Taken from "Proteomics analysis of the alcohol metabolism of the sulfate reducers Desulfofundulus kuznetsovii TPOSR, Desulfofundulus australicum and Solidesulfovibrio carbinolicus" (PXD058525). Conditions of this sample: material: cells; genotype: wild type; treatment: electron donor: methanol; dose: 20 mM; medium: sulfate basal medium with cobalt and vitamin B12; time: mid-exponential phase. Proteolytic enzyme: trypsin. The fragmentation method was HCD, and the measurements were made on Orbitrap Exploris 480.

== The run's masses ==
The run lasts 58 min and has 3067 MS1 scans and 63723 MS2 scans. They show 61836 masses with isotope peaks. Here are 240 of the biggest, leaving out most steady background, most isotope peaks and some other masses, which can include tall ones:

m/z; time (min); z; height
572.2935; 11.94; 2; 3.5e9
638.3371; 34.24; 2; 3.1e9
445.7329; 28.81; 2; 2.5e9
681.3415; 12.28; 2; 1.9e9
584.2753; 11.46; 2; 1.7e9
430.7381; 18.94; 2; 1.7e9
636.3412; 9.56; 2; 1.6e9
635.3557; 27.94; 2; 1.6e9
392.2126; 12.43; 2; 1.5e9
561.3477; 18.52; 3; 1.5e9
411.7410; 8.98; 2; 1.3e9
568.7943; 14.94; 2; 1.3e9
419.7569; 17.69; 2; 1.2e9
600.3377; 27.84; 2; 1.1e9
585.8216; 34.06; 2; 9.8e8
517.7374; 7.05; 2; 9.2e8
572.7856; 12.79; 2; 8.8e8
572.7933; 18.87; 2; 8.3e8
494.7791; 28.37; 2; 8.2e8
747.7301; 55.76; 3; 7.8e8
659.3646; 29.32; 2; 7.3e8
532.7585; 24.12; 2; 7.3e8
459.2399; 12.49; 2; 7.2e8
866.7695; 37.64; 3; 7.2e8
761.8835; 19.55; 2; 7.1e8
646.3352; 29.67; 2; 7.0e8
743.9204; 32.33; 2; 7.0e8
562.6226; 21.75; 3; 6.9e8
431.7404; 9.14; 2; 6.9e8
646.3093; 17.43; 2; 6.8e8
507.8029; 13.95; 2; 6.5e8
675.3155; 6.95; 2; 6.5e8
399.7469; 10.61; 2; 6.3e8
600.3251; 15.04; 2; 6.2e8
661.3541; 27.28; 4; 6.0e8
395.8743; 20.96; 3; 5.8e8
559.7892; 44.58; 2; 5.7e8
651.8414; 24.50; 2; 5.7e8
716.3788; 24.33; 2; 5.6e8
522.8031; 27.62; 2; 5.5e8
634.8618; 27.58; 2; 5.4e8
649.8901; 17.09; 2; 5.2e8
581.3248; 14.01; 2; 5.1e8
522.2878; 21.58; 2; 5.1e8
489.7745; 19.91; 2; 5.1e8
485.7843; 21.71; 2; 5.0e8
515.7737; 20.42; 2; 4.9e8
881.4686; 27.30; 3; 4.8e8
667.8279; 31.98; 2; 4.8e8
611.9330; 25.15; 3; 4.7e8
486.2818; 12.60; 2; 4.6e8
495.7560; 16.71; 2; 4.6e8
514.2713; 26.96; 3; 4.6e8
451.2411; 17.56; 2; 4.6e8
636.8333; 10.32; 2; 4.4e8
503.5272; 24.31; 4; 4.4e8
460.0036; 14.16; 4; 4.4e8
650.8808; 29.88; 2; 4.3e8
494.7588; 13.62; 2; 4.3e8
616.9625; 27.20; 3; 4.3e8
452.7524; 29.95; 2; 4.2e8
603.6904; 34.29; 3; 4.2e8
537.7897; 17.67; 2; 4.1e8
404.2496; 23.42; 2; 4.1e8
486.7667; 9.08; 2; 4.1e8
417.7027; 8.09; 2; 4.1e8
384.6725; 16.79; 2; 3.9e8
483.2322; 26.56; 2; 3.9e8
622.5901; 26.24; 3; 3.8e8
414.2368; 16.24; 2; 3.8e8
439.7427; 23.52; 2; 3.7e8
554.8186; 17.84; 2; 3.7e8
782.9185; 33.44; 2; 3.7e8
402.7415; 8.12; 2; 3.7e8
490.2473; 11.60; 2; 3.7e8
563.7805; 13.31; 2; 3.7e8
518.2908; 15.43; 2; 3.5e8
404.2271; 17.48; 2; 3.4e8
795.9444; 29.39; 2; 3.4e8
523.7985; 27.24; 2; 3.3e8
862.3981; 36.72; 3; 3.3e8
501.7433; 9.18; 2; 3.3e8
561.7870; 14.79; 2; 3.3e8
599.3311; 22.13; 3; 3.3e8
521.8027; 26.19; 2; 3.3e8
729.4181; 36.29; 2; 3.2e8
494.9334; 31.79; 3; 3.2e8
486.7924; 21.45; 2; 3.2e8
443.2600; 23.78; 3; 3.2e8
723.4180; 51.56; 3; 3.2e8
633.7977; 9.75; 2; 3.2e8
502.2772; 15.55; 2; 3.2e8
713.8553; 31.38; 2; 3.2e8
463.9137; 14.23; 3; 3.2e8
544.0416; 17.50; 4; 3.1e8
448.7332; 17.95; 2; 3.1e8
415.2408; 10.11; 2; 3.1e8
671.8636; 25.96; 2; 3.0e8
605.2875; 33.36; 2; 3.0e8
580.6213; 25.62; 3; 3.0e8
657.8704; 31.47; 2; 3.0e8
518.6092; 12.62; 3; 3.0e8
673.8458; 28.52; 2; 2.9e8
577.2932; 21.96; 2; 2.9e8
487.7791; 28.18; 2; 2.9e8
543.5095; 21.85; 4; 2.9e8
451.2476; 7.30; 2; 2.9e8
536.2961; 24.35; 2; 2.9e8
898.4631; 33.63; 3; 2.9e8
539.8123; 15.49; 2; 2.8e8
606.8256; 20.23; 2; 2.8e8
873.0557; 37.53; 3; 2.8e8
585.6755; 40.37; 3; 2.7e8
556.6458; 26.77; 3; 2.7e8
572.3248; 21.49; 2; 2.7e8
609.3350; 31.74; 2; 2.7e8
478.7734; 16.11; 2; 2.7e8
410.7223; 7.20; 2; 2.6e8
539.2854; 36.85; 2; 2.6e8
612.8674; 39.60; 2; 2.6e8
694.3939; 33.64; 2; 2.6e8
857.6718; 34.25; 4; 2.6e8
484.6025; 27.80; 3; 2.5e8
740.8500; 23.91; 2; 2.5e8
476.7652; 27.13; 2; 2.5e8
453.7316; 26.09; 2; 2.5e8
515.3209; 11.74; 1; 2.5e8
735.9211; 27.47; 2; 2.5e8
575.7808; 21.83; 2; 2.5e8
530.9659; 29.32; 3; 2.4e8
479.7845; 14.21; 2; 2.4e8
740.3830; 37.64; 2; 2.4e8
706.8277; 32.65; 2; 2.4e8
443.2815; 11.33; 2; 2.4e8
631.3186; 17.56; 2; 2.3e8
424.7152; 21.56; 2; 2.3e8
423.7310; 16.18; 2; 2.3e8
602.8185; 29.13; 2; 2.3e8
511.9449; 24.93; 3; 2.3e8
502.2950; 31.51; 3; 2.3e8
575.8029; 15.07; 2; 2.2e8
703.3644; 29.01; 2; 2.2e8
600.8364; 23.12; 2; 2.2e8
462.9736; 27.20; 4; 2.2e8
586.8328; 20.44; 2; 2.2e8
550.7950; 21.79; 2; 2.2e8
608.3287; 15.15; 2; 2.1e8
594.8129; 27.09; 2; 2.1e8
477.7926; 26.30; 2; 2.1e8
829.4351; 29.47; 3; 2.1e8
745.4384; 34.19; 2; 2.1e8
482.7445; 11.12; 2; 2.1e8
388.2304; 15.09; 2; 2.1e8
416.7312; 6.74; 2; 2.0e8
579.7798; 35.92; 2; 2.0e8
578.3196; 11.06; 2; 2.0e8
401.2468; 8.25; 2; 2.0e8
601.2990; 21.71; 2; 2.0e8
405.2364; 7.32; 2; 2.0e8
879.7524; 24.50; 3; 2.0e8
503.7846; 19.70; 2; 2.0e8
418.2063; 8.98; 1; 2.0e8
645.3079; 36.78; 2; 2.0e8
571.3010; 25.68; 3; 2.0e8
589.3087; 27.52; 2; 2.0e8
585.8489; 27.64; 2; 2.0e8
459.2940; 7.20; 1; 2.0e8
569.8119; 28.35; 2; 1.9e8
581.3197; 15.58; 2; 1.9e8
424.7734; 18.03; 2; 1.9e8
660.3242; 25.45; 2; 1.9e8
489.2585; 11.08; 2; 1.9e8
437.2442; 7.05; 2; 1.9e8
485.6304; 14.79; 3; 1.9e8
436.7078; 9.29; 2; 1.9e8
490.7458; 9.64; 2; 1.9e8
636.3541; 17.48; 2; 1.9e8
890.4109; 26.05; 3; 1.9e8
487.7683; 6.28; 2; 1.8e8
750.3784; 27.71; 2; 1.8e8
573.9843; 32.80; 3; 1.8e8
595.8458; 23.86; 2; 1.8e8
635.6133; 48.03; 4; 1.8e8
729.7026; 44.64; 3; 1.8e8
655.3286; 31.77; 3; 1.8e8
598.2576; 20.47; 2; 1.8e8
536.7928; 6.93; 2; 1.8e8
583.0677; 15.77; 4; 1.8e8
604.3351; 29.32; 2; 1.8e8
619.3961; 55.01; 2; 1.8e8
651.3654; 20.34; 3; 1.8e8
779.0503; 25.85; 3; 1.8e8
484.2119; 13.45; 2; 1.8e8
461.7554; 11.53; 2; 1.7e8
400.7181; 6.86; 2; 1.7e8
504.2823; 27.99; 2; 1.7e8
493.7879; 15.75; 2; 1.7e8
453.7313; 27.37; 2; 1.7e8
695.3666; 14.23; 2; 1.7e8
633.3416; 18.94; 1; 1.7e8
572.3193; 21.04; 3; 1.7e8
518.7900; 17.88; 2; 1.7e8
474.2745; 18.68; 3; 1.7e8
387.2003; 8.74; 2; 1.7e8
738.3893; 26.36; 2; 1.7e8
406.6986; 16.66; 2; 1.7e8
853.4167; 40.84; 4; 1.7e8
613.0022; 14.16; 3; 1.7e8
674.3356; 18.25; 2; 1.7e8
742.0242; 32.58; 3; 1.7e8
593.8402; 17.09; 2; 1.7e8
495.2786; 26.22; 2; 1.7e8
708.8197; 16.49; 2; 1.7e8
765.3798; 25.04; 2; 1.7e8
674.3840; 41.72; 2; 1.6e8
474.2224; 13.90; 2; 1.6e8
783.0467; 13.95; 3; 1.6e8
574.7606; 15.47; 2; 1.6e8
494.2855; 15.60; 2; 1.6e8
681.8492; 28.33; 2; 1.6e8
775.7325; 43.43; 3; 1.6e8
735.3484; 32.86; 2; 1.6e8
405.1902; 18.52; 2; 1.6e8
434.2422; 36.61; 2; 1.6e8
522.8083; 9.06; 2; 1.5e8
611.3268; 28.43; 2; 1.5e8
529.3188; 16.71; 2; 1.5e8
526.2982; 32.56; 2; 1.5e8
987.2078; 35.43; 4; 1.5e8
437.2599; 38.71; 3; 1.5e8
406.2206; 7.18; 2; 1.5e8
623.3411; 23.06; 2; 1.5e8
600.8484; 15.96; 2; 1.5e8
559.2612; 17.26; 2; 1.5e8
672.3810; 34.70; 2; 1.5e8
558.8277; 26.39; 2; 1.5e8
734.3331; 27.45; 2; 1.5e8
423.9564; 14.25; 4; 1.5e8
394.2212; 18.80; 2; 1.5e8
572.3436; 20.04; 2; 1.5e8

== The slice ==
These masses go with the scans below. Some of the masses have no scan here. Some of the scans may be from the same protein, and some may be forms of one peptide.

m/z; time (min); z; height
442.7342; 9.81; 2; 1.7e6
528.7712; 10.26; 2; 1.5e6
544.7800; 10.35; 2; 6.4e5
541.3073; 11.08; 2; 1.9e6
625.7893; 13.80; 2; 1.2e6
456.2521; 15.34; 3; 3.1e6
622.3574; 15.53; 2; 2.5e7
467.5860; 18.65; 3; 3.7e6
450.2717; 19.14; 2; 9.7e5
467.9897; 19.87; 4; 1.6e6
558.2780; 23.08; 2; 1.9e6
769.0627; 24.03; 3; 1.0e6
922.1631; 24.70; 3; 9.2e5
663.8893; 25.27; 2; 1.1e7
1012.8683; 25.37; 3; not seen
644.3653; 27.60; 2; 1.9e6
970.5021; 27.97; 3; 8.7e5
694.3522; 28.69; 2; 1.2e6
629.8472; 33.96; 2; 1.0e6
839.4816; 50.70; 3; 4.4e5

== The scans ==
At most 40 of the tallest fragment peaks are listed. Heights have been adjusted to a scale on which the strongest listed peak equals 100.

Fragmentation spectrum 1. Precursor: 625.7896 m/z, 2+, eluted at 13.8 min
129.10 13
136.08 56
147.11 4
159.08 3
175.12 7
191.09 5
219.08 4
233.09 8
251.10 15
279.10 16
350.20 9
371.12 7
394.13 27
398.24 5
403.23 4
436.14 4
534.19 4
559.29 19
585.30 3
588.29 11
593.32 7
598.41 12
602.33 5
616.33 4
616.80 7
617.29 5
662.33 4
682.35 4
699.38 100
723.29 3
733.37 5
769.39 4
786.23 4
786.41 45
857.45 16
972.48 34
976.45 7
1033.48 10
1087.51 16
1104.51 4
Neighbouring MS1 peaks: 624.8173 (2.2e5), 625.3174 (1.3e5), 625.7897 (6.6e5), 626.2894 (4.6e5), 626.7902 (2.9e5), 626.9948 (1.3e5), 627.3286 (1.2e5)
Marked peaks:
175.12  y1
403.23  y3
602.33  y5
699.38  y6
350.20  y6++
786.41  y7
857.45  y8
972.48  y9
1087.51  y10
279.10  b2
394.13  b3
585.30  y5-NH3
769.39  y7-NH3
534.19  b5-H2O
251.10  a2
159.08  AS internal
136.08  Imm-Y
Candidate peptides:
* YDDASPAQVER, near certain
From: Oxidoreductase (C3Y92_10630, A0A4V0YQV8, Solidesulfovibrio carbinolicus)

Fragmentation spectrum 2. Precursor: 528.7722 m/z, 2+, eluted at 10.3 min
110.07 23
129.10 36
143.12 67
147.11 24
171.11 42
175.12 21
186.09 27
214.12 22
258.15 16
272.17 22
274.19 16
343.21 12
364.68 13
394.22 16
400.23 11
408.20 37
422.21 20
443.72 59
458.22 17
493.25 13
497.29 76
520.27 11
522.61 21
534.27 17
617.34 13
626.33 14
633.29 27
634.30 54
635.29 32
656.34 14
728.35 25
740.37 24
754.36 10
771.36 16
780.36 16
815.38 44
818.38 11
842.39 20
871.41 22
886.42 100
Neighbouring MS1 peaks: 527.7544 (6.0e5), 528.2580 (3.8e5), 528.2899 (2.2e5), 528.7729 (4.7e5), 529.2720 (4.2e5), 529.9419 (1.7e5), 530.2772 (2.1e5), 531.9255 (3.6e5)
Marked peaks:
175.12  y1
274.19  y2
534.27  y4
728.35  y6
364.68  y6++
815.38  y7
408.20  y7++
886.42  y8
443.72  y8++
493.25  y9++
171.11  b2
143.12  a2
258.15  VAS internal
110.07  Imm-H
Candidate peptides:
* AVASGHMEVR, near certain
From: Class I SAM-dependent methyltransferase (C3Y92_12025, A0A4P6I264, Solidesulfovibrio carbinolicus)

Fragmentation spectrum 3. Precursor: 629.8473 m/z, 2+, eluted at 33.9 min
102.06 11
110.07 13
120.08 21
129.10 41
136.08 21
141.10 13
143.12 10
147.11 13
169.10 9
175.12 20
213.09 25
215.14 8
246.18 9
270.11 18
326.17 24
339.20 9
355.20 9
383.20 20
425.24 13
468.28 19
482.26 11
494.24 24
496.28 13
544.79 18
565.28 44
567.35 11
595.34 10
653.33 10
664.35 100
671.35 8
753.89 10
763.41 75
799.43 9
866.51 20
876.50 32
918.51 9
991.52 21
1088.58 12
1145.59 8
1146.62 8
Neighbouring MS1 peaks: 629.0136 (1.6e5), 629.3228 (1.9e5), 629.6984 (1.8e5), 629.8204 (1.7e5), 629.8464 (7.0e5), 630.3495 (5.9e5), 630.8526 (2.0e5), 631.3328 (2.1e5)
Marked peaks:
175.12  y1
494.24  y4
565.28  y5
664.35  y6
763.41  y7
876.50  y8
991.52  y9
1088.58  y10
544.79  y10++
1145.59  y11
383.20  b4
496.28  b5
595.34  b6
143.12  a2
355.20  a4
468.28  a5
567.35  a6
213.09  PD internal
270.11  GPD internal
326.17  PDL internal
425.24  PDLV internal
120.08  Imm-F
Candidate peptides:
* LGPDLVVAGFDR, near certain
From: Oxidoreductase (C3Y92_10630, A0A4V0YQV8, Solidesulfovibrio carbinolicus)

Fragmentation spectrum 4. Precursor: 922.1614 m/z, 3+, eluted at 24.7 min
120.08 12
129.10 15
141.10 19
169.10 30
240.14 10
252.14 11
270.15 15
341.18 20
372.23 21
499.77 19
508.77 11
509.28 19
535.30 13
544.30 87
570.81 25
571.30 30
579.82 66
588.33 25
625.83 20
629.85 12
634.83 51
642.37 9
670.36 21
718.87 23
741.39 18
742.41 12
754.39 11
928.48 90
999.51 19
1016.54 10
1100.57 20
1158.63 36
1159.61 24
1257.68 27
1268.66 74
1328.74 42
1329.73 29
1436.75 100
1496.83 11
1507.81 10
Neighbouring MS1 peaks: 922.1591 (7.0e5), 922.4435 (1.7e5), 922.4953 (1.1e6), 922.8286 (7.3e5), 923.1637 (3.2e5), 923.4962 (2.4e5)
Marked peaks:
372.23  y3
928.48  y9
999.51  y10
1100.57  y11
1268.66  y13
634.83  y13++
670.36  y14++
1436.75  y15
718.87  y15++
1507.81  y16
754.39  y16++
588.33  b6
1016.54  b10
508.77  b10++
544.30  b11++
1158.63  b12
579.82  b12++
1257.68  b13
1328.74  b14
1496.83  b16
129.10  y1-H2O
625.83  y13-H2O++
571.30  b6-NH3
499.77  b10-H2O++
535.30  b11-H2O++
570.81  b12-H2O++
141.10  AP-CO internal
169.10  AP internal
240.14  APA internal
252.14  ATP-H2O internal
270.15  ATP internal
341.18  APAT internal
509.28  PAPATA internal
120.08  Imm-F
Candidate peptides:
* KSTVATPPSFAAVAPAPATAPAATSEPQK, very likely
From: DUF1049 domain-containing protein (C3Y92_10210, A0A4P6I1C9, Solidesulfovibrio carbinolicus)

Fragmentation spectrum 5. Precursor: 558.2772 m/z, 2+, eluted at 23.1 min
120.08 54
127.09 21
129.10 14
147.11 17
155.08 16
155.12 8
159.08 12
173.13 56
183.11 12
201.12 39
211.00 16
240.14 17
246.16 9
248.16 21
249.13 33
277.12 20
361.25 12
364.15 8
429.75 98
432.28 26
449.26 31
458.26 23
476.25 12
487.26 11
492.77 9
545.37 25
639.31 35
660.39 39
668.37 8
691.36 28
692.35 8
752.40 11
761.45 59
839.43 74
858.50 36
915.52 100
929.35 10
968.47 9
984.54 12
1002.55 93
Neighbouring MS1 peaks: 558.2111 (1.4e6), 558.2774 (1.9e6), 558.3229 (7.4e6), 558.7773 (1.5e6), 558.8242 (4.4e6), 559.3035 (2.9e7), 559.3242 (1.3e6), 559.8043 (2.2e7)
Marked peaks:
246.16  y2
476.25  y4
639.31  y5
752.40  y6
839.43  y7
968.47  y8
277.12  b2
364.15  b3
249.13  a2
120.08  Imm-F
Candidate peptides:
* FESLYTEAR, near certain
From: Oxidoreductase (C3Y92_10630, A0A4V0YQV8, Solidesulfovibrio carbinolicus)
Likely also present: LSGPTDIALTK (2+, m/z 558.32): y1 147.11, b2 201.12, y2 248.16, y3 361.25, y4 432.28, y5 545.37, y6 660.39, y7 761.45, y8 858.50, y9 915.52, y10 1002.55

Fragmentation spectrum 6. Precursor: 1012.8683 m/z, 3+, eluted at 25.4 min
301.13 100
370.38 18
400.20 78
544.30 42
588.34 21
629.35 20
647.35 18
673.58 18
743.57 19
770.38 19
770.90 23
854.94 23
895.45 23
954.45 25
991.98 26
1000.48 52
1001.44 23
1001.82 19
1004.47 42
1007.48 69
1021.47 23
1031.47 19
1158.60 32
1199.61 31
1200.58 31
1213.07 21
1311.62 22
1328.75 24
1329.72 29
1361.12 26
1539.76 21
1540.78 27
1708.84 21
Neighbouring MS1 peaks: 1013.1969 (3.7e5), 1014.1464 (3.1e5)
Marked peaks:
1199.61  y12
1539.76  y16
770.38  y16++
588.34  b6
544.30  b11++
1158.60  b12
629.35  b13++
1328.75  b14
Candidate peptides:
* KSTVATPPSFAAVAPAPATAPAATSEPQKAEA isolated at M+1, toss-up
From: DUF1049 domain-containing protein (C3Y92_10210, A0A4P6I1C9, Solidesulfovibrio carbinolicus), if the peptide is right

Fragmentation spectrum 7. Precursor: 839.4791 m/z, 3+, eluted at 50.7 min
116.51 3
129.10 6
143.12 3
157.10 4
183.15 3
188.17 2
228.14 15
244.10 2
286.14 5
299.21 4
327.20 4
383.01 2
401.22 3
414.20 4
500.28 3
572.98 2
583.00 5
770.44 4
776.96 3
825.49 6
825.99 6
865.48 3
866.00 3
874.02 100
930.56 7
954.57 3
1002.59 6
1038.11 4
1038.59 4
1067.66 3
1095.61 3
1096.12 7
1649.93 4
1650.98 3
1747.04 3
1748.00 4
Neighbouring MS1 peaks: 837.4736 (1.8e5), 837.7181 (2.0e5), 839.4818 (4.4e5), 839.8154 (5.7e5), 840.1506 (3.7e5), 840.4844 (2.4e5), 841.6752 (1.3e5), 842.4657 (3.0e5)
Marked peaks:
401.22  y3
954.57  y9
1067.66  y10
776.96  y15++
825.49  y16++
1747.04  y17
874.02  y17++
930.56  y18++
1002.59  y20++
1038.11  y21++
1095.61  y22++
157.10  b2
228.14  b3
327.20  b4
129.10  a2
299.21  a4
286.14  AVD internal
825.99  y16++ isotope
Candidate peptides:
* GVAVDAGSLPPGVESLLALAAKVPER, near certain
From: ABC transporter permease (C3Y92_05450, A0A4P6HJF0, Solidesulfovibrio carbinolicus)

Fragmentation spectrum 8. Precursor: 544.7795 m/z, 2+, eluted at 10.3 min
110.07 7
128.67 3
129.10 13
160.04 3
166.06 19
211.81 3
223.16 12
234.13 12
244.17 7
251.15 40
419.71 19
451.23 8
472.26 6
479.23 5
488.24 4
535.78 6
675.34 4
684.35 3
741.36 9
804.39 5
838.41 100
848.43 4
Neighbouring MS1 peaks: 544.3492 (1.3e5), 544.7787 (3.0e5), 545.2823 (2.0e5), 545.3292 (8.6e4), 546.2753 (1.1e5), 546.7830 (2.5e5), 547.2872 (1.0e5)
Marked peaks:
472.26  y4
741.36  y7
838.41  y8
419.71  y8++
488.24  y9++
251.15  b2
479.23  y9-H2O++
223.16  a2
110.07  Imm-H
Candidate peptides:
* LHPGPDEAPR, very likely
From: Oxidoreductase (C3Y92_10630, A0A4V0YQV8, Solidesulfovibrio carbinolicus)

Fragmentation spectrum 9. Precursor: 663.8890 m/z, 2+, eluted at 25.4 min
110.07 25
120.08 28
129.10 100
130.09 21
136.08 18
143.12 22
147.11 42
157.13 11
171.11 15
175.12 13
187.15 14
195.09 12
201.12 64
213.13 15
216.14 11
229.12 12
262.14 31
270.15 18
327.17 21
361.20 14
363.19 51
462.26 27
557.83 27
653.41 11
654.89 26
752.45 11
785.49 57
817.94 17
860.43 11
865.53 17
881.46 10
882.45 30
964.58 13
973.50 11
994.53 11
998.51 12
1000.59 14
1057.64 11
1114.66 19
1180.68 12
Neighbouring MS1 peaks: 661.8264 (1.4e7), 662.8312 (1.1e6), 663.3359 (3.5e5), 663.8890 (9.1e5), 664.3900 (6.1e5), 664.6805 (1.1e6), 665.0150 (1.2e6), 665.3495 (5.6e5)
Marked peaks: no assignments
Candidate peptides: no confident match

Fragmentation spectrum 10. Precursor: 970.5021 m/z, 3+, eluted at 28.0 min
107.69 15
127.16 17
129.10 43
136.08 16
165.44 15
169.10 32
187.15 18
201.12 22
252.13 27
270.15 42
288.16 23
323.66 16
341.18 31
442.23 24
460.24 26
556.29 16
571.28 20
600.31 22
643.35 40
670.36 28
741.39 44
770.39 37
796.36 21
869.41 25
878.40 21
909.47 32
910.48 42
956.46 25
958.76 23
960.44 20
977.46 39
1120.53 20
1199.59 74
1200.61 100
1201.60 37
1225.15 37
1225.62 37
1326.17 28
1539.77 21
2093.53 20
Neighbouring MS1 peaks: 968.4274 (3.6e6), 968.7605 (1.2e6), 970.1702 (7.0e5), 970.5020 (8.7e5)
Marked peaks:
643.35  y6
1199.59  y12
600.31  y12++
1539.77  y16
770.39  y16++
288.16  b3
460.24  b5
741.39  b8
1200.61  b13
270.15  b3-H2O
341.18  b4-H2O
442.23  b5-H2O
169.10  AP internal
201.12  TV internal
Candidate peptides:
* STVATPPSFAAVAPAPATAPAATSEPQKAEA isolated at M+2, toss-up
From: DUF1049 domain-containing protein (C3Y92_10210, A0A4P6I1C9, Solidesulfovibrio carbinolicus), if the peptide is right

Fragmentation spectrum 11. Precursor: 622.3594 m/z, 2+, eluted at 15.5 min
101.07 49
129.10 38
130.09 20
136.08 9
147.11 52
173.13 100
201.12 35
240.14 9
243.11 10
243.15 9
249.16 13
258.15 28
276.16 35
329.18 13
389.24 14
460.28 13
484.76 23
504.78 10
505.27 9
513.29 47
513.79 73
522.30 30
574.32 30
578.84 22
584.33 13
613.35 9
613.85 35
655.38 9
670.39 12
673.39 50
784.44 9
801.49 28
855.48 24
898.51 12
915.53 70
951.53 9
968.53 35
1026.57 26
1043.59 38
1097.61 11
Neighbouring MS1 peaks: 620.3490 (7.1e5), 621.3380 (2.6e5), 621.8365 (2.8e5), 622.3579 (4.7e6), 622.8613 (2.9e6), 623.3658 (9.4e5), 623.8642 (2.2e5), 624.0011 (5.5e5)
Marked peaks:
147.11  y1
276.16  y2
389.24  y3
460.28  y4
574.32  y5
673.39  y6
801.49  y7
915.53  y8
1043.59  y9
522.30  y9++
578.84  y10++
201.12  b2
329.18  b3
670.39  b6
784.44  b7
855.48  b8
1097.61  b10
129.10  y1-H2O
130.09  y1-NH3
258.15  y2-H2O
655.38  y6-H2O
1026.57  y9-NH3
513.29  y9-H2O++
513.79  y9-NH3++
951.53  b9-NH3
173.13  a2
613.35  precursor-H2O++
613.85  precursor-NH3++
243.11  QN internal
243.15  NK internal
101.07  Imm-Q
Candidate peptides:
* SLQNKVNALEK, near certain
From: DUF1049 domain-containing protein (C3Y92_10210, A0A4P6I1C9, Solidesulfovibrio carbinolicus)

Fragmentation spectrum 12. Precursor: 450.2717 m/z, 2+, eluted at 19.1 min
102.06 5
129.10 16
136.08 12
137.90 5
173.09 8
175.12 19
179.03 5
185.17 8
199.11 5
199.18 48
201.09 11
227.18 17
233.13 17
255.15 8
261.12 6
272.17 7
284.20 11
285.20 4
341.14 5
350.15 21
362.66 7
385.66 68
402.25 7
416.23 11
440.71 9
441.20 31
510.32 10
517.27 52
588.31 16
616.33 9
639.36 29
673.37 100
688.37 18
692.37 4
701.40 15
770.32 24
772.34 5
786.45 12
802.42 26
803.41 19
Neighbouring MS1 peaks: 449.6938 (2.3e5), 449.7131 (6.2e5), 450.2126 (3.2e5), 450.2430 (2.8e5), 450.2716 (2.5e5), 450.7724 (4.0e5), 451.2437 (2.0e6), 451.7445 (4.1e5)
Marked peaks:
175.12  y1
272.17  y2
416.23  y4
517.27  y5
616.33  y6
673.37  y7
786.45  y8
227.18  b2
284.20  b3
255.15  y2-NH3
199.18  a2
Candidate peptides:
* LLGVTGSPR, near certain
From: Oxidoreductase (C3Y92_10630, A0A4V0YQV8, Solidesulfovibrio carbinolicus)

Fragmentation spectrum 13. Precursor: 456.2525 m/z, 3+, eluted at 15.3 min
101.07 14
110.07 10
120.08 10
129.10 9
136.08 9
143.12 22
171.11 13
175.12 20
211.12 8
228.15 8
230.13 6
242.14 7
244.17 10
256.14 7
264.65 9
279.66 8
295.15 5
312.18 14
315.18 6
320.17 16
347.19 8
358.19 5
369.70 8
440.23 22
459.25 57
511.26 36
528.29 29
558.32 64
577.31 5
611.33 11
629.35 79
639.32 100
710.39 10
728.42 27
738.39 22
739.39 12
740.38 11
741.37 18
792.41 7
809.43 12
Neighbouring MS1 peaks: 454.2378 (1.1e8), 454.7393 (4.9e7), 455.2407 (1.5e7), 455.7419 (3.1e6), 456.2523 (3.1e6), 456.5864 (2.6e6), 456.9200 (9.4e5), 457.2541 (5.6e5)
Marked peaks:
175.12  y1
312.18  y2
459.25  y3
230.13  y3++
558.32  y4
279.66  y4++
629.35  y5
315.18  y5++
728.42  y6
228.15  b2
440.23  b4
511.26  b5
256.14  b5++
639.32  b6
320.17  b6++
738.39  b7
369.70  b7++
809.43  b8
528.29  b10++
295.15  y2-NH3
211.12  b2-NH3
792.41  b8-NH3
611.33  a6
710.39  a7
143.12  VA-CO internal
171.11  VA internal
101.07  Imm-Q
110.07  Imm-H
120.08  Imm-F
Candidate peptides:
* ARPDAQVAVFHR, near certain
From: Oxidoreductase (C3Y92_10630, A0A4V0YQV8, Solidesulfovibrio carbinolicus)

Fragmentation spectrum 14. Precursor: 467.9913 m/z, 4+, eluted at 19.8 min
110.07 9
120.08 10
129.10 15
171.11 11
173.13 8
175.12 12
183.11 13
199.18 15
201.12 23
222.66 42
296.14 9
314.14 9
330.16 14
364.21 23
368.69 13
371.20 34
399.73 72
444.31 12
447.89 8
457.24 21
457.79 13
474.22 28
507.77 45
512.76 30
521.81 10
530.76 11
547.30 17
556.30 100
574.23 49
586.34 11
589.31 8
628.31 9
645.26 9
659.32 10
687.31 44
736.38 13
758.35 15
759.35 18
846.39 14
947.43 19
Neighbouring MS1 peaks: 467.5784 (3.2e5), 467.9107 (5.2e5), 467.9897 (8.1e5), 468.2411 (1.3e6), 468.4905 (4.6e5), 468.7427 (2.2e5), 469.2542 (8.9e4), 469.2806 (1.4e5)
Marked peaks:
175.12  y1
444.31  y3
222.66  y3++
364.21  y6++
399.73  y7++
457.24  y8++
507.77  y9++
556.30  y10++
371.20  y10+++
296.14  b3
574.23  b5
687.31  b6
758.35  b7
547.30  y10-H2O++
659.32  a6
314.14  PTD internal
110.07  Imm-H
Candidate peptides:
* ASHYDIAPTDAPADLRR, near certain
From: Adenylate cyclase (C3Y92_18650, A0A4P6I537, Solidesulfovibrio carbinolicus)

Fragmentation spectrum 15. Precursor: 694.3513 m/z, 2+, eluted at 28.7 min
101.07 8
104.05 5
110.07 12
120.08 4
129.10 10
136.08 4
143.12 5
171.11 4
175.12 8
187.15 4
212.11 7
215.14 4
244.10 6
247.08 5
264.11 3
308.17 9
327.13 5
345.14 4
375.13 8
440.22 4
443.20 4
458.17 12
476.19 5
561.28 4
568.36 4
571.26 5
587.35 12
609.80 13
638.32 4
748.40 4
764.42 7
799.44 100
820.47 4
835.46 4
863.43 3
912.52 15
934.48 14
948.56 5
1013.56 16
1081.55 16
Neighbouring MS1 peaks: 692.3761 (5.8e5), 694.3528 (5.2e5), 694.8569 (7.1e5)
Marked peaks:
175.12  y1
587.35  y5
799.44  y7
912.52  y8
1013.56  y9
247.08  b2
375.13  b3
476.19  b4
458.17  b4-H2O
571.26  b5-H2O
187.15  TL-CO internal
215.14  TL internal
244.10  DQ internal
327.13  DQT-H2O internal
345.14  DQT internal
101.07  Imm-Q
104.05  Imm-M
Candidate peptides:
* MDQTLPDIEAVR, near certain
From: ABC transporter permease (C3Y92_05450, A0A4P6HJF0, Solidesulfovibrio carbinolicus)
Likely also present: LGHFADMIETVR (2+, m/z 694.86): b2 171.11, b3 308.17, y7 863.43, y8 934.48, y9 1081.55

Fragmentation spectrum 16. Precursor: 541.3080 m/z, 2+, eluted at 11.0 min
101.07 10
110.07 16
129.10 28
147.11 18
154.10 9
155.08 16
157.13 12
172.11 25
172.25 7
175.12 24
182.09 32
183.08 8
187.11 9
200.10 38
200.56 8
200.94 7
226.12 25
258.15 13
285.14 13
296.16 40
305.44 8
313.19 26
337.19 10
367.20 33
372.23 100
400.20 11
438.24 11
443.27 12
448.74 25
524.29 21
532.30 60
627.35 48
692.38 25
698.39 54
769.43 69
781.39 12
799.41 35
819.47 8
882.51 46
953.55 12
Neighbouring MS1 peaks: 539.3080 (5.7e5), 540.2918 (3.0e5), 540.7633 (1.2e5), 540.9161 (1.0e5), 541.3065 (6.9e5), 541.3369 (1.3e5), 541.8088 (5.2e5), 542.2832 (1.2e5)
Marked peaks:
147.11  y1
372.23  y3
443.27  y4
627.35  y6
698.39  y7
769.43  y8
882.51  y9
953.55  y10
200.10  b2
313.19  b3
129.10  y1-H2O
258.15  y2-NH3
182.09  b2-H2O
183.08  b2-NH3
296.16  b3-NH3
367.20  b4-NH3
438.24  b5-NH3
524.29  b6-H2O
692.38  b8-H2O
101.07  a1
172.11  a2
532.30  precursor-H2O++
226.12  PQ internal
Candidate peptides:
* QALAASPAPQK, near certain
From: ABC transporter permease (C3Y92_05450, A0A4P6HJF0, Solidesulfovibrio carbinolicus)

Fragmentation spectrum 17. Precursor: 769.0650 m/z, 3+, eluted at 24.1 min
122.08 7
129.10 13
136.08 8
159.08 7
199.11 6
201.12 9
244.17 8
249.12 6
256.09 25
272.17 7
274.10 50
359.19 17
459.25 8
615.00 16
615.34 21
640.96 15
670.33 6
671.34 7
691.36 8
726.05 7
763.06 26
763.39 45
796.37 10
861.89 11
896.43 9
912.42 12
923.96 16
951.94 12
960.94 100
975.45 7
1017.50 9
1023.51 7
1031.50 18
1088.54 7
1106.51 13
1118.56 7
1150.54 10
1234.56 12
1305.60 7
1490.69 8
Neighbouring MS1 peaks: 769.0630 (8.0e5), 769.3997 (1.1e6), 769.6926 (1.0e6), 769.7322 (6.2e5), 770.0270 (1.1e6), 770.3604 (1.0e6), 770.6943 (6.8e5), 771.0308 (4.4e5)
Marked peaks:
244.17  y2
459.25  y5
671.34  y7
1118.56  y10
975.45  b9
1088.54  b10
923.96  b16++
1031.50  b19++
129.10  y1-H2O
249.12  a2
763.39  precursor-NH3+++
256.09  DAS-H2O internal
274.10  DAS internal
136.08  Imm-Y
Candidate peptides:
* EFADGRGELIVYQRPDASGPK, very likely
From: Adenylate cyclase (C3Y92_18650, A0A4P6I537, Solidesulfovibrio carbinolicus)

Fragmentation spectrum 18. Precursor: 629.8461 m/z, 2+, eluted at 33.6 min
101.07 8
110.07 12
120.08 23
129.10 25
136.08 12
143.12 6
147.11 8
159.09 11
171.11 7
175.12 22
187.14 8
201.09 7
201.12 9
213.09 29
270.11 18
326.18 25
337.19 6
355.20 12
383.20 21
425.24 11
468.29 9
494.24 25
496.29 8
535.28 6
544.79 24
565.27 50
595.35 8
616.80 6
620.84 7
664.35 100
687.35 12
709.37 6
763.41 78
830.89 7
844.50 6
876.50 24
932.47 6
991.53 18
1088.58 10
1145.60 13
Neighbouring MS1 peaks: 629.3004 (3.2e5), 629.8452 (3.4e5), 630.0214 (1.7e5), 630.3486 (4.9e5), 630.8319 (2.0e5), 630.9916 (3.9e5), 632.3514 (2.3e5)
Same precursor as scan 3 and at about the same time. The peaks in common include that scan's y5, y6, y7, y8, y9, y10, y10++ and y11.
Marked peaks:
175.12  y1
494.24  y4
565.27  y5
664.35  y6
763.41  y7
876.50  y8
991.53  y9
1088.58  y10
544.79  y10++
1145.60  y11
171.11  b2
383.20  b4
496.29  b5
595.35  b6
143.12  a2
355.20  a4
468.29  a5
620.84  precursor-H2O++
213.09  PD internal
270.11  GPD internal
326.18  PDL internal
425.24  PDLV internal
120.08  Imm-F
Candidate peptides:
* LGPDLVVAGFDR, near certain
From: Oxidoreductase (C3Y92_10630, A0A4V0YQV8, Solidesulfovibrio carbinolicus)

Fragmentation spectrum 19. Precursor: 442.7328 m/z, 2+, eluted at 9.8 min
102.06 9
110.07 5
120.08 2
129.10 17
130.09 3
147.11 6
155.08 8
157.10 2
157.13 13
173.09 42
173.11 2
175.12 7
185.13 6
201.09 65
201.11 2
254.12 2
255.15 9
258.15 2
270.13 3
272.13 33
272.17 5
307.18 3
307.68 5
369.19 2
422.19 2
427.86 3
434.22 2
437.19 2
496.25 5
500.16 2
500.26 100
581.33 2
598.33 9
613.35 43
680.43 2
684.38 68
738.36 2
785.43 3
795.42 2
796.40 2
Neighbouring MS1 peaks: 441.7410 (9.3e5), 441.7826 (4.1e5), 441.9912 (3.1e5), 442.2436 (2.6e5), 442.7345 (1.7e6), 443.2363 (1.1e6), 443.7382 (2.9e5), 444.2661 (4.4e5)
Marked peaks:
175.12  y1
272.17  y2
500.26  y5
613.35  y6
307.18  y6++
684.38  y7
201.09  b2
272.13  b3
255.15  y2-NH3
369.19  y3-NH3
795.42  y8-H2O
796.40  y8-NH3
254.12  b3-H2O
173.09  a2
434.22  precursor-NH3++
157.13  AL-CO internal
185.13  AL internal
102.06  Imm-E
Candidate peptides:
* AEALGGNPR, very likely
From: Oxidoreductase (C3Y92_10630, A0A4V0YQV8, Solidesulfovibrio carbinolicus)

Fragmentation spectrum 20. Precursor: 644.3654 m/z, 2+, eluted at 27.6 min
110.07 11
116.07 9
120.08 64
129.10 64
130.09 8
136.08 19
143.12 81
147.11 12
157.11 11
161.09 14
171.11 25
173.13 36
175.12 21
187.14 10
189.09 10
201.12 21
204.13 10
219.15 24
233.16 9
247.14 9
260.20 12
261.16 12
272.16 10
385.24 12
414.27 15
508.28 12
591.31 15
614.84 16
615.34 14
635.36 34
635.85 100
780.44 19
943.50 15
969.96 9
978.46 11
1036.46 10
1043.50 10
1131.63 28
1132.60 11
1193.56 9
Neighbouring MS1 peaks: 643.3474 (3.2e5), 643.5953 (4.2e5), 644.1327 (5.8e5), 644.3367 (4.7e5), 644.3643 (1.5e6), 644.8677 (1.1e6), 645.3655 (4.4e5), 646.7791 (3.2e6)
Marked peaks:
175.12  y1
508.28  y4
1131.63  y11
780.44  b8
943.50  b9
157.11  y1-H2O
635.36  precursor-H2O++
635.85  precursor-NH3++
136.08  Imm-Y
Candidate peptides:
* RPGGILGEYIGR, very likely
From: Class I SAM-dependent methyltransferase (C3Y92_12025, A0A4P6I264, Solidesulfovibrio carbinolicus)

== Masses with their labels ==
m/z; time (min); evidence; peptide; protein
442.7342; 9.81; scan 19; AEALGGNPR; Oxidoreductase (A0A4V0YQV8)
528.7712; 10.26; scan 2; AVASGHMEVR; Class I SAM-dependent methyltransferase (A0A4P6I264)
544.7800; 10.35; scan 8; LHPGPDEAPR; Oxidoreductase (A0A4V0YQV8)
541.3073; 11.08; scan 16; QALAASPAPQK; ABC transporter permease (A0A4P6HJF0)
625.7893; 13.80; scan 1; YDDASPAQVER; Oxidoreductase (A0A4V0YQV8)
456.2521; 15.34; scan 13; ARPDAQVAVFHR; Oxidoreductase (A0A4V0YQV8)
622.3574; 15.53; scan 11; SLQNKVNALEK; DUF1049 domain-containing protein (A0A4P6I1C9)
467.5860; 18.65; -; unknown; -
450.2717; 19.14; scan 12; LLGVTGSPR; Oxidoreductase (A0A4V0YQV8)
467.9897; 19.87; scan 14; ASHYDIAPTDAPADLRR; Adenylate cyclase (A0A4P6I537)
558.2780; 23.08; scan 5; FESLYTEAR; Oxidoreductase (A0A4V0YQV8)
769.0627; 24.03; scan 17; EFADGRGELIVYQRPDASGPK; Adenylate cyclase (A0A4P6I537)
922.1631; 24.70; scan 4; KSTVATPPSFAAVAPAPATAPAATSEPQK; DUF1049 domain-containing protein (A0A4P6I1C9)
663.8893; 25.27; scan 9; unknown; -
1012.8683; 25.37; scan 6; KSTVATPPSFAAVAPAPATAPAATSEPQKAEA isolated at M+1 (uncertain); DUF1049 domain-containing protein (A0A4P6I1C9), if the peptide is right
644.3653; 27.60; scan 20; RPGGILGEYIGR; Class I SAM-dependent methyltransferase (A0A4P6I264)
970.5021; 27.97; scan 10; STVATPPSFAAVAPAPATAPAATSEPQKAEA isolated at M+2 (uncertain); DUF1049 domain-containing protein (A0A4P6I1C9), if the peptide is right
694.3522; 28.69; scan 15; MDQTLPDIEAVR; ABC transporter permease (A0A4P6HJF0)
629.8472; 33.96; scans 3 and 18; LGPDLVVAGFDR; Oxidoreductase (A0A4V0YQV8)
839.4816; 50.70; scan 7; GVAVDAGSLPPGVESLLALAAKVPER; ABC transporter permease (A0A4P6HJF0)

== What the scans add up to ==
- Scans 1, 3, 5, 8, 12, 13, 18 and 19: 7 peptides of Oxidoreductase (C3Y92_10630, A0A4V0YQV8, Solidesulfovibrio carbinolicus). These scans cover residues 83-91, 383-391, 489-498, 536-547, 555-563 and 572-594 of its 686 residues.
- Scans 2 and 20: 2 peptides of Class I SAM-dependent methyltransferase (C3Y92_12025, A0A4P6I264, Solidesulfovibrio carbinolicus). These scans cover residues 17-28 and 96-105 of its 217 residues.
- Scans 4 and 11: 2 peptides of DUF1049 domain-containing protein (C3Y92_10210, A0A4P6I1C9, Solidesulfovibrio carbinolicus). These scans cover residues 81-91 and 98-126 of its 129 residues. Scans 6 and 10 may belong here too.
- Scans 7, 15 and 16: 3 peptides of ABC transporter permease (C3Y92_05450, A0A4P6HJF0, Solidesulfovibrio carbinolicus). These scans cover residues 34-56 and 86-111 of its 384 residues.
- Scans 14 and 17: 2 peptides of Adenylate cyclase (C3Y92_18650, A0A4P6I537, Solidesulfovibrio carbinolicus). These scans cover residues 50-87 of its 174 residues.